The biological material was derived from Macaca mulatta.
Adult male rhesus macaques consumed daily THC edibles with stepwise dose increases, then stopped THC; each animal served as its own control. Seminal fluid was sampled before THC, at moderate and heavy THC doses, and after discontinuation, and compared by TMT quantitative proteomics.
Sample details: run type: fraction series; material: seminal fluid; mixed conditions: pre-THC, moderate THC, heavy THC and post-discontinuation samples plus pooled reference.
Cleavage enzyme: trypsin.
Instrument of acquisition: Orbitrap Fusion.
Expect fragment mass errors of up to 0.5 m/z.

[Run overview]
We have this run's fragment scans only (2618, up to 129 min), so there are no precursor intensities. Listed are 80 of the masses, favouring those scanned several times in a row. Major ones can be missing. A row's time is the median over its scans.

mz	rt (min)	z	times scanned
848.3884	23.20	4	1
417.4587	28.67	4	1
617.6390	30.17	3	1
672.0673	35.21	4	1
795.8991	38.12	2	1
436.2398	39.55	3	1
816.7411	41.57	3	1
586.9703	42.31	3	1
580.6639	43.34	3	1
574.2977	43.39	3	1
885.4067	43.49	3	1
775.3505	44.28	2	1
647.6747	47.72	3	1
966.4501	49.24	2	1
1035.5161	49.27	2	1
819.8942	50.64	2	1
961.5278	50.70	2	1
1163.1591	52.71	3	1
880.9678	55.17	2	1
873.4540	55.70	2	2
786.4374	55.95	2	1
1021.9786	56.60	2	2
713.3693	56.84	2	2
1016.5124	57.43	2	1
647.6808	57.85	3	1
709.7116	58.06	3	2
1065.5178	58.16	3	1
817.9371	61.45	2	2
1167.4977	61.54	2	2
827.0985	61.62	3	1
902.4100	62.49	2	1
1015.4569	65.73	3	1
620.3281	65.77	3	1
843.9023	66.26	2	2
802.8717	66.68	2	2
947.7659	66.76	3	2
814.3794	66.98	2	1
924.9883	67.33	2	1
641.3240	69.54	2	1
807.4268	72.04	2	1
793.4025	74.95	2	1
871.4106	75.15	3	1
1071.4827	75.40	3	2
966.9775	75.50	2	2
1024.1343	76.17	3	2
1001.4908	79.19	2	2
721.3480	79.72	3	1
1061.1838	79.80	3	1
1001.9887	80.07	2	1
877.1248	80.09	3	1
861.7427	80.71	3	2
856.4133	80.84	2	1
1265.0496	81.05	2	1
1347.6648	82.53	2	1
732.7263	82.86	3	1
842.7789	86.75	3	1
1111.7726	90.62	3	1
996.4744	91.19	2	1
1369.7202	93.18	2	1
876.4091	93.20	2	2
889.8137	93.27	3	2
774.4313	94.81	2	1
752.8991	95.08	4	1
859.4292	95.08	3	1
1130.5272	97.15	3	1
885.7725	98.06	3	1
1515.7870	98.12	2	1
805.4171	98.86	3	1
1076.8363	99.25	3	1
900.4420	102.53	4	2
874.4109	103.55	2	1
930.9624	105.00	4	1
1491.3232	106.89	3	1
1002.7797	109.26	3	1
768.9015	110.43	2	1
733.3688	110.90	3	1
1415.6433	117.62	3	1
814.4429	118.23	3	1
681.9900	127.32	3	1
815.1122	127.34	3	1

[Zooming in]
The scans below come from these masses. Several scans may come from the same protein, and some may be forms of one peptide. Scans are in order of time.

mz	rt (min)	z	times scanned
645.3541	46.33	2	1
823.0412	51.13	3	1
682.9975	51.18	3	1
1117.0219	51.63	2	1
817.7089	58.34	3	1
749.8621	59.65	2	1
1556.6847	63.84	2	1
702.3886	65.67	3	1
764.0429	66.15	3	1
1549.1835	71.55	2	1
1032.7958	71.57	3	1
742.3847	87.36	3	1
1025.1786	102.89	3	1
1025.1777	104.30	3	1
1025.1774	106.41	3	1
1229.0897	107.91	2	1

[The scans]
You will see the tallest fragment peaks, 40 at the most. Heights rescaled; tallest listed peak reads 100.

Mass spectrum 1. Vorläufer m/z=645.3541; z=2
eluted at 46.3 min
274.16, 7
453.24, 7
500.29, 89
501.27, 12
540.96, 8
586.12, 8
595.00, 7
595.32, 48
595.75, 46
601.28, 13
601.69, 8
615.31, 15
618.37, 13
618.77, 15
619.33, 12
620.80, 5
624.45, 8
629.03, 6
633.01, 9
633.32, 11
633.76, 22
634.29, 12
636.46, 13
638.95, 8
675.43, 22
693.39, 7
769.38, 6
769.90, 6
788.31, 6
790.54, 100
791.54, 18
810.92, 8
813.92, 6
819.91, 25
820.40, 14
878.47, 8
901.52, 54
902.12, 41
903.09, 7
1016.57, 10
Rank 1: (+304.21)-LAADDPEVR
Estimated confidence: fairly confident
Annotation: 274.16 y2 | 500.29 y4 | 501.27 y4 isotope | 615.31 y5 | 636.46 prec-H2O 2+ | 675.43 b4 | 790.54 b5 | 791.54 b5 isotope | 1016.57 b7

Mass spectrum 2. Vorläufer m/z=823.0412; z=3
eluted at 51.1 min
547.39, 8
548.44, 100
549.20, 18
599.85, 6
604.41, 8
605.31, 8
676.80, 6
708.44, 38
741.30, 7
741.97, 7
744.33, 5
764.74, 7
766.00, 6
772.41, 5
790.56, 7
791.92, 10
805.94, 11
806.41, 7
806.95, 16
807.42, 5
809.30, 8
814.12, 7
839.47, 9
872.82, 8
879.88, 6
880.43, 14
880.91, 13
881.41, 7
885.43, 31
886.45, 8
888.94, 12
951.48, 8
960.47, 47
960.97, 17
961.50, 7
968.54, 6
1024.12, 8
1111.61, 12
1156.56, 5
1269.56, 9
Rank 1: (+304.21)-SM(+15.99)EGC(+57.02)PEGTTEEMC(+57.02)PK(+304.21)
Estimated confidence: confident
Annotation: 548.44 y2 | 599.85 y7 2+ | 676.80 b10-H2O 2+ | 708.44 y3 | 791.92 y11 2+ | 805.94 b12-H2O 2+ | 839.47 y4 | 880.43 b13 2+ | 885.43 b5 | 886.45 b5 isotope | 951.48 y5-NH3 or b14-H2O 2+ | 960.47 b14 2+ | 968.54 y5 | 1111.61 b7 | 1269.56 b9

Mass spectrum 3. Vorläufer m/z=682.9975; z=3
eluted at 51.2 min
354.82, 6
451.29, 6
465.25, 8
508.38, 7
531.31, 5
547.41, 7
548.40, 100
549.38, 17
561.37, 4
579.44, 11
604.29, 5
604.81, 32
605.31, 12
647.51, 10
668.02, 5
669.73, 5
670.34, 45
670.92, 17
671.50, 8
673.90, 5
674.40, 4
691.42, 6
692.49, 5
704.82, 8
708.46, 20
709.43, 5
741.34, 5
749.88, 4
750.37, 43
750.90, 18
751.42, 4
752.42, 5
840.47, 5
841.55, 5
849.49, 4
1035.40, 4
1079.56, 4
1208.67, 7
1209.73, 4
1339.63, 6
Relative to scan 2, this peptide measures about 420.13 Da lighter. The peaks in common include scan 2's y2 and y3. Moved by the same mass, divided by the ion's charge: scan 2's b5 to 465.25 (b1 here), b9 to 849.49 (b5 here), b13 2+ to 670.34 (b9 2+ here), b14 2+ to 750.37 (b10 2+ here).
Rank 1: (+304.21)-C(+57.02)PEGTTEEMC(+57.02)PK(+304.21)
Estimated confidence: confident
Annotation: 354.82 y3 2+ | 451.29 y1 | 465.25 b1 | 548.40 y2 | 604.81 b8 2+ | 670.34 b9 2+ | 708.46 y3 | 709.43 y3 isotope | 741.34 b10-H2O 2+ | 750.37 b10 2+ | 849.49 b5 | 1079.56 b7 | 1208.67 b8 | 1209.73 b8 isotope | 1339.63 b9

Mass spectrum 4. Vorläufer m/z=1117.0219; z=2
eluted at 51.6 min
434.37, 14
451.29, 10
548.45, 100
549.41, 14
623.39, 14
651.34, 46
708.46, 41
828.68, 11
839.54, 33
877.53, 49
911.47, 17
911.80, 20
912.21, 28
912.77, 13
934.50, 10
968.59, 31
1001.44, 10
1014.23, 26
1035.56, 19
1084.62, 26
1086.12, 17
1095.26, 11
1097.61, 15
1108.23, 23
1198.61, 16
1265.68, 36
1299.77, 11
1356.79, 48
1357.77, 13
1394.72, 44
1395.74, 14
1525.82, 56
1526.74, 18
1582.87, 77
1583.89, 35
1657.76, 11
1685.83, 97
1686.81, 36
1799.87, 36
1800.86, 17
Against scan 3, the neutral mass is about 186.06 Da heavier. The peaks in common include that scan's y1, y2 and y3. Moved by the same mass: that scan's b1 to 651.34 (b3 here), b5 to 1035.56 (b7 here), b7 to 1265.68 (b9 here), b8 to 1394.72 (b10 here), b9 to 1525.82 (b11 here).
Rank 1: (+304.21)-EGC(+57.02)PEGTTEEMC(+57.02)PK(+304.21)
Estimated confidence: confident
Annotation: 434.37 b1 | 451.29 y1 | 548.45 y2 | 549.41 y2 isotope | 623.39 a3 | 651.34 b3 | 708.46 y3 | 839.54 y4 | 877.53 b5 | 934.50 b6 | 968.59 y5 | 1035.56 b7 | 1097.61 y6 | 1108.23 prec-H2O 2+ | 1198.61 y7 | 1265.68 b9 | 1299.77 y8 | 1356.79 y9 | 1357.77 y9 isotope | 1394.72 b10 | 1395.74 b10 isotope | 1525.82 b11 | 1526.74 b11 isotope | 1582.87 y11 | 1583.89 y11 isotope | 1657.76 a12 | 1685.83 b12 | 1686.81 b12 isotope | 1799.87 y13 | 1800.86 y13 isotope

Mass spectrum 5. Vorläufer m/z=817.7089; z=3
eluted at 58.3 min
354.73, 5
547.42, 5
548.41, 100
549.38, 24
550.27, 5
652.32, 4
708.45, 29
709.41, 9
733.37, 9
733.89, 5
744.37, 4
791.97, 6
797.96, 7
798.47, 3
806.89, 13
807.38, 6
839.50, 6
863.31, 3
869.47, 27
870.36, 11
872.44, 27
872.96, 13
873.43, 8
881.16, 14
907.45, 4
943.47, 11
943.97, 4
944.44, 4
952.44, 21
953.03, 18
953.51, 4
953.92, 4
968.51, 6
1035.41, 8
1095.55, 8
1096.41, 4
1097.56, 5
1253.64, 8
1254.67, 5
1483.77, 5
Relative to scan 2, the neutral mass is about 16.00 Da lighter. Shared peaks include that scan's y2, y3, y4, y5 and y11 2+. Shifted by that mass, divided by the ion's charge: scan 2's b5 to 869.47, b7 to 1095.55, b9 to 1253.64, b14 2+ to 952.44.
Rank 1: (+304.21)-SMEGC(+57.02)PEGTTEEMC(+57.02)PK(+304.21)
Estimated confidence: confident
Annotation: 354.73 y3 2+ | 548.41 y2 | 549.38 y2 isotope | 652.32 b3 | 708.45 y3 | 733.37 b11-H2O 2+ | 791.97 y11 2+ | 797.96 b12-H2O 2+ | 806.89 b12 2+ | 839.50 y4 | 869.47 b5 | 870.36 b5 isotope | 943.47 b14-H2O 2+ | 952.44 b14 2+ | 968.51 y5 | 1095.55 b7 | 1096.41 b7 isotope | 1097.56 y6 | 1253.64 b9 | 1254.67 b9 isotope | 1483.77 b11

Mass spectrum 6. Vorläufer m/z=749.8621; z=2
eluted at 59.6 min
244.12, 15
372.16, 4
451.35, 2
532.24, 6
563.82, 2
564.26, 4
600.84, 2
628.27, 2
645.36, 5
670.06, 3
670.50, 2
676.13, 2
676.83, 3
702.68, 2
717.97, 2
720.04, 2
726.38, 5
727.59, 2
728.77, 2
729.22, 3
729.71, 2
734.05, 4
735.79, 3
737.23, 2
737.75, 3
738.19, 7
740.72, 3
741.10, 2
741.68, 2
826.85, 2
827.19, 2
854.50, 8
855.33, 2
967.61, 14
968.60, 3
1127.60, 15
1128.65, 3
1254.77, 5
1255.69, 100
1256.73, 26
Rank 1: (+304.21)-EEYQLC(+57.02)QPQ
Estimated confidence: confident
Annotation: 244.12 y2 | 372.16 y3 | 532.24 y4 | 645.36 y5 | 726.38 b3 | 854.50 b4 | 855.33 b4 isotope | 967.61 b5 | 968.60 b5 isotope | 1127.60 b6 | 1128.65 b6 isotope | 1255.69 b7 | 1256.73 b7 isotope

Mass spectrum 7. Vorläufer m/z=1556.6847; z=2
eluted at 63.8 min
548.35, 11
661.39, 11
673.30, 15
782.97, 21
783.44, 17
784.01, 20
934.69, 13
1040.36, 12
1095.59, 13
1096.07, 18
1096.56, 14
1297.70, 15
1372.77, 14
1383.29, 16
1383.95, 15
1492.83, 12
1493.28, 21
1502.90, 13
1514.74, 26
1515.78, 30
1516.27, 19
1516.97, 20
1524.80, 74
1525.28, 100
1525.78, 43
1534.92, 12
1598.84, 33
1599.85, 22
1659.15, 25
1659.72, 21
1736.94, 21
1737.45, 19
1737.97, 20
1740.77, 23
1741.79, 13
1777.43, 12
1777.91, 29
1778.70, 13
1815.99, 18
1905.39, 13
Rank 1: (+304.21)-C(+57.02)PVC(+57.02)LSM(+15.99)EGC(+57.02)PEGTTEEM(+15.99)C(+57.02)PK(+304.21)
Estimated confidence: fairly confident
Annotation: 548.35 y2 | 661.39 b3 | 934.69 b5 | 1095.59 y6-H2O | 1096.56 y6-NH3 | 1297.70 b8 | 1372.77 y9 | 1514.74 b10 | 1515.78 b10 isotope | 1598.84 y11 | 1599.85 y11 isotope | 1740.77 b12 | 1815.99 y13

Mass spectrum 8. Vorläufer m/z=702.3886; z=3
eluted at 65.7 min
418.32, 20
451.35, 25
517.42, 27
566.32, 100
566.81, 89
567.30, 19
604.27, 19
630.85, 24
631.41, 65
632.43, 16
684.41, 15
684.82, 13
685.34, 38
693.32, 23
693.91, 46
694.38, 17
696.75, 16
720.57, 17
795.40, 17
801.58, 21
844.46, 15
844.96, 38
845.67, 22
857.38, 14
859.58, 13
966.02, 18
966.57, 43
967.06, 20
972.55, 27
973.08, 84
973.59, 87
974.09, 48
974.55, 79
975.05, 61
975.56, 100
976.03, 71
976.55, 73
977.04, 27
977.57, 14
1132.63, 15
Rank 1: no confident match

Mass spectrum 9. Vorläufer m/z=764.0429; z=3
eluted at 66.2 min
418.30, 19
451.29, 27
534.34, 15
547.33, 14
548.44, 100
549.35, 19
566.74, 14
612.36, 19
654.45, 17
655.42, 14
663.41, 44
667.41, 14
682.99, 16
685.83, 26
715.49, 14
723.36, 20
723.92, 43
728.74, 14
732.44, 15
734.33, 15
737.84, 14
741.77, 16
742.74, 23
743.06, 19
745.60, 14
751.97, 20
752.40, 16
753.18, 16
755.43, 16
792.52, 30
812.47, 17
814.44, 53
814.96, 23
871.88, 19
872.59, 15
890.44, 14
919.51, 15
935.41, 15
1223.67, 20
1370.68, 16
Rank 1: (+304.21)-ISEDENC(+57.02)AFQEDPK(+304.21)
Estimated confidence: confident
Annotation: 418.30 b1 | 451.29 y1 | 534.34 y6 2+ | 548.44 y2 | 549.35 y2 isotope | 612.36 b8 2+ | 663.41 y3 | 685.83 b9 2+ | 792.52 y4 | 814.44 b11 2+ | 871.88 b12 2+ | 1223.67 b8 | 1370.68 b9

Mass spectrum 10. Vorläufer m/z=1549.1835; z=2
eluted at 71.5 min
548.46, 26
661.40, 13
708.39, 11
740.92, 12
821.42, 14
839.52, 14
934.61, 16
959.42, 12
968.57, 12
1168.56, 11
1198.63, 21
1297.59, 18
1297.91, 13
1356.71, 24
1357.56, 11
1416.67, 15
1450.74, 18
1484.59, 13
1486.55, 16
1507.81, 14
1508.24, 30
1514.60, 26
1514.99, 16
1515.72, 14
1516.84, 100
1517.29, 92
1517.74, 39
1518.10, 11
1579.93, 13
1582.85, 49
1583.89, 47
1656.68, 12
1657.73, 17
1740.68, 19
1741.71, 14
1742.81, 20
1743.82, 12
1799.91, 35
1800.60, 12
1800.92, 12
Rank 1: (+304.21)-C(+57.02)PVC(+57.02)LSM(+15.99)EGC(+57.02)PEGTTEEMC(+57.02)PK(+304.21) with an M+1 precursor
Estimated confidence: confident
Annotation: 548.46 y2 | 661.40 b3 | 708.39 y3 | 821.42 b4 | 839.52 y4 | 934.61 b5 | 968.57 y5 | 1168.56 b7 | 1198.63 y7 | 1297.59 b8 | 1356.71 y9 | 1357.56 y9 isotope | 1514.60 b10 | 1582.85 y11 | 1583.89 y11 isotope | 1740.68 b12 | 1741.71 b12 isotope | 1742.81 y12 | 1743.82 y12 isotope | 1799.91 y13

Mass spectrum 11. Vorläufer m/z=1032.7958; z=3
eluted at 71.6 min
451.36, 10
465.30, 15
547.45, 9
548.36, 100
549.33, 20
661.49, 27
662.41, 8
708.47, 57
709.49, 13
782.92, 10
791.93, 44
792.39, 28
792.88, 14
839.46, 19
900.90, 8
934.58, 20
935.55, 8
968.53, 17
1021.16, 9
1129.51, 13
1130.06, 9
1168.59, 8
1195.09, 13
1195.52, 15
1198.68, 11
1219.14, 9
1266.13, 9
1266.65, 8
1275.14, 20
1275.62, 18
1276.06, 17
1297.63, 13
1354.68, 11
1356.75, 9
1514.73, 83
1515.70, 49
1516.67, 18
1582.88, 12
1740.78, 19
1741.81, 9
Against scan 7, this peptide measures about 15.99 Da lighter. Recurring here: scan 7's b3, b5, b8, b10, b12 and y2. Shifted by that mass: scan 7's y9 to 1356.75, y11 to 1582.88.
Rank 1: (+304.21)-C(+57.02)PVC(+57.02)LSM(+15.99)EGC(+57.02)PEGTTEEMC(+57.02)PK(+304.21)
Estimated confidence: confident
Annotation: 451.36 y1 | 465.30 b1 | 548.36 y2 | 549.33 y2 isotope | 661.49 b3 | 662.41 b3 isotope | 708.47 y3 | 709.49 y3 isotope | 782.92 y11-H2O 2+ | 791.93 y11 2+ | 839.46 y4 | 934.58 b5 | 935.55 b5 isotope | 968.53 y5 | 1129.51 b17 2+ or y17-H2O 2+ | 1168.59 b7 | 1195.09 b18 2+ | 1198.68 y7 | 1266.13 b19-H2O 2+ | 1275.14 b19 2+ | 1297.63 b8 | 1354.68 b9 | 1356.75 y9 | 1514.73 b10 | 1515.70 b10 isotope | 1582.88 y11 | 1740.78 b12 | 1741.81 b12 isotope

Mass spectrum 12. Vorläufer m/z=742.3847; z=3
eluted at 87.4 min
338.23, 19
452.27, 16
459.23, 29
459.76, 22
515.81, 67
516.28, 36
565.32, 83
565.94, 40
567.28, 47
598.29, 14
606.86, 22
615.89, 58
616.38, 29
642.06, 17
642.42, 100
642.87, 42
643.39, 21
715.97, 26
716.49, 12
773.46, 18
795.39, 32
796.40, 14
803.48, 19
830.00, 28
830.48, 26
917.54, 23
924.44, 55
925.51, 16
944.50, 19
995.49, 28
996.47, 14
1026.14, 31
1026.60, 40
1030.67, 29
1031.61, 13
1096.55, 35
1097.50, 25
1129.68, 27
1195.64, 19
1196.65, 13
Rank 1: unassigned

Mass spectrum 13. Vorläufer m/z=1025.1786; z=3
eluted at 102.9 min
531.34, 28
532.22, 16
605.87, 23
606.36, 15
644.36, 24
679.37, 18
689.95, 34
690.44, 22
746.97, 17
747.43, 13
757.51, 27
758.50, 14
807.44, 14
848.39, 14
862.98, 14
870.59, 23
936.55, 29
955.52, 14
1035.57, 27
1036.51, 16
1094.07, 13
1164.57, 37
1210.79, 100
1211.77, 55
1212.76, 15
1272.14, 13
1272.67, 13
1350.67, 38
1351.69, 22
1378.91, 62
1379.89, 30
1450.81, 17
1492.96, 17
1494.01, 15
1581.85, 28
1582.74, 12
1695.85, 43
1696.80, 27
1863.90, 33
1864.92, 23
Rank 1: (+304.21)-DC(+57.02)VGAEVEN(+0.98)AC(+57.02)ANPAPGSVILLENLR
Estimated confidence: tentative
Other possibilities: (+304.21)-DC(+57.02)VGAEVENAC(+57.02)AN(+0.98)PAPGSVILLENLR [tentative]
Annotation under the best match: 531.34 y4 | 605.87 y11 2+ | 644.36 y5 | 679.37 b3 | 689.95 y13 2+ | 746.97 y14 2+ | 757.51 y6 | 758.50 y6 isotope | 807.44 b5 | 848.39 b13 2+ | 870.59 y7 | 936.55 b6 | 955.52 y18 2+ | 1035.57 b7 | 1036.51 b7 isotope | 1164.57 b8 | 1210.79 y11 | 1211.77 y11 isotope | 1272.14 b22 2+ | 1350.67 b10 | 1351.69 b10 isotope | 1378.91 y13 | 1379.89 y13 isotope | 1492.96 y14 | 1494.01 y14 isotope | 1581.85 b12 | 1582.74 b12 isotope | 1695.85 b13 | 1696.80 b13 isotope | 1863.90 b15 | 1864.92 b15 isotope

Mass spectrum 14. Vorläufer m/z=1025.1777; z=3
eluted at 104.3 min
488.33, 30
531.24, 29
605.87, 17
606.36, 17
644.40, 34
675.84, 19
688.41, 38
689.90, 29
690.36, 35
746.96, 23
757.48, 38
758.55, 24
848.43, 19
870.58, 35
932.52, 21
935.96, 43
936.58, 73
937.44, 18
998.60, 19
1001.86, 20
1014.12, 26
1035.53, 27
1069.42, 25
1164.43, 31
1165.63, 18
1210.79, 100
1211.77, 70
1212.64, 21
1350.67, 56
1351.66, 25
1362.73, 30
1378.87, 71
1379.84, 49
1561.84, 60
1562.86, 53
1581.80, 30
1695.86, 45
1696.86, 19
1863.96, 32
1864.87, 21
Rank 1: (+304.21)-DC(+57.02)VGAEVEN(+0.98)AC(+57.02)ANPAPGSVILLENLR
Estimated confidence: fairly confident
Annotation: 531.24 y4 | 605.87 y11 2+ | 644.40 y5 | 675.84 b10 2+ | 690.36 y13 2+ | 746.96 y14 2+ | 757.48 y6 | 758.55 y6 isotope | 848.43 b13 2+ | 870.58 y7 | 932.52 b15 2+ | 936.58 b6 | 937.44 b6 isotope | 1035.53 b7 | 1069.42 y20 2+ | 1210.79 y11 | 1211.77 y11 isotope | 1350.67 b10 | 1351.66 b10 isotope | 1378.87 y13 | 1379.84 y13 isotope | 1581.80 b12 | 1695.86 b13 | 1696.86 b13 isotope | 1863.96 b15 | 1864.87 b15 isotope

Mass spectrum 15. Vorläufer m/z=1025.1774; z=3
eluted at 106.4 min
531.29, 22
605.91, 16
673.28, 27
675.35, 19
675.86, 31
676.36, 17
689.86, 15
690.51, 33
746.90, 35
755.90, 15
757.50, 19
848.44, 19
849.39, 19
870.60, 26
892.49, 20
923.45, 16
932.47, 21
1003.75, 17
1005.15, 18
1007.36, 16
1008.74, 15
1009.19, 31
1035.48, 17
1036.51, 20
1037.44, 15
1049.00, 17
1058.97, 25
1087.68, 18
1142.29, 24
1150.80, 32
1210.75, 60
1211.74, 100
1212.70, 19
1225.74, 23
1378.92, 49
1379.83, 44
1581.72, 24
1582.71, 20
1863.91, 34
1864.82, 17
The same precursor as scan 14, but 2 min later. Shared peaks include that scan's y4, y6, y7, y11, y11 2+, y13, y13 2+ and y14 2+.
Rank 1: (+304.21)-DC(+57.02)VGAEVEN(+0.98)AC(+57.02)ANPAPGSVILLENLR
Estimated confidence: leaning
Other possibilities: (+304.21)-DC(+57.02)VGAEVENAC(+57.02)AN(+0.98)PAPGSVILLENLR [doubtful]
Annotation under the best match: 531.29 y4 | 605.91 y11 2+ | 675.86 b10 2+ | 689.86 y13 2+ | 746.90 y14 2+ | 755.90 b11 2+ | 757.50 y6 | 848.44 b13 2+ | 870.60 y7 | 923.45 b15-H2O 2+ | 932.47 b15 2+ | 1009.19 b17 2+ | 1035.48 b7 | 1210.75 y11 | 1378.92 y13 | 1379.83 y13 isotope | 1581.72 b12 | 1582.71 b12 isotope | 1863.91 b15 | 1864.82 b15 isotope

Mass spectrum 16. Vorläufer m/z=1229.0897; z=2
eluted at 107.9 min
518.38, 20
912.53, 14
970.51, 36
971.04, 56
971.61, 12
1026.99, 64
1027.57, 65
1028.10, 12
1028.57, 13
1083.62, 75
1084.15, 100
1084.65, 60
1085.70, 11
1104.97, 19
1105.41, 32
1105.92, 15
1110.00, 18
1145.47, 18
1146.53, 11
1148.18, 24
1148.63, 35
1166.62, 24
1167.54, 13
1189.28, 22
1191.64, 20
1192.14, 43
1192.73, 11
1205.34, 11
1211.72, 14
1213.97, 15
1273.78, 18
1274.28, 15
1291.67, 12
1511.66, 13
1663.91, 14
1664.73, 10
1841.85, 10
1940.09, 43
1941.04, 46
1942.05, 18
Rank 1: (+304.21)-EISC(+57.02)DSGLGC(+57.02)QDTLVLIESG
Estimated confidence: tentative
Annotation: 518.38 y5 | 1148.63 b8-H2O | 1166.62 b8 | 1167.54 b8 isotope | 1273.78 y12-H2O | 1291.67 y12 | 1511.66 b11 | 1663.91 y16 | 1664.73 y16 isotope | 1940.09 b15 | 1941.04 b15 isotope

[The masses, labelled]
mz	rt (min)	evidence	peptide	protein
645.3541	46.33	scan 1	(+304.21)-LAADDPEVR	EFNA1
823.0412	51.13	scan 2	(+304.21)-SM(+15.99)EGC(+57.02)PEGTTEEMC(+57.02)PK(+304.21)	CD177
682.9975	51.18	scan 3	(+304.21)-C(+57.02)PEGTTEEMC(+57.02)PK(+304.21)	CD177
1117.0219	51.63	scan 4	(+304.21)-EGC(+57.02)PEGTTEEMC(+57.02)PK(+304.21)	CD177
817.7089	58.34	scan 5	(+304.21)-SMEGC(+57.02)PEGTTEEMC(+57.02)PK(+304.21)	CD177
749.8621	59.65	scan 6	(+304.21)-EEYQLC(+57.02)QPQ	EFNA1
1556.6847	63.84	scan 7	(+304.21)-C(+57.02)PVC(+57.02)LSM(+15.99)EGC(+57.02)PEGTTEEM(+15.99)C(+57.02)PK(+304.21)	CD177
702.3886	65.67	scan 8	unassigned	-
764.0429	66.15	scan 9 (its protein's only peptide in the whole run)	(+304.21)-ISEDENC(+57.02)AFQEDPK(+304.21)	Cystatin domain-containing protein (A0A5F7ZEI6) (rests on one peptide)
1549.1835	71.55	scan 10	(+304.21)-C(+57.02)PVC(+57.02)LSM(+15.99)EGC(+57.02)PEGTTEEMC(+57.02)PK(+304.21) with an M+1 precursor	CD177
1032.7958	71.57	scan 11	(+304.21)-C(+57.02)PVC(+57.02)LSM(+15.99)EGC(+57.02)PEGTTEEMC(+57.02)PK(+304.21)	CD177
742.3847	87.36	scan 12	unassigned	-
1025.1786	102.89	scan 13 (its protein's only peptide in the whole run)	(+304.21)-DC(+57.02)VGAEVEN(+0.98)AC(+57.02)ANPAPGSVILLENLR (site uncertain)	PGK2 (rests on one peptide)
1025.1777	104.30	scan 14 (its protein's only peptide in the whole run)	(+304.21)-DC(+57.02)VGAEVEN(+0.98)AC(+57.02)ANPAPGSVILLENLR	PGK2 (rests on one peptide)
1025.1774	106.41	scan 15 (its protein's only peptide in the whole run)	(+304.21)-DC(+57.02)VGAEVEN(+0.98)AC(+57.02)ANPAPGSVILLENLR (uncertain)	PGK2, if the peptide is right (rests on one peptide)
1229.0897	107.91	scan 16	(+304.21)-EISC(+57.02)DSGLGC(+57.02)QDTLVLIESG (uncertain)	CD177, if the peptide is right

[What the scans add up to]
- Scans 1 and 6: 2 peptides of Ephrin-A1 (EFNA1, A0A5F8AJF3). These scans cover residues 75-83 and 166-174 of its 205 residues.
- Scans 2, 3, 4, 5, 7, 10 and 11: 4 peptides of CD177 molecule (CD177, F7H098). These scans cover residues 157-177 of its 424 residues. Scan 16 may belong here too.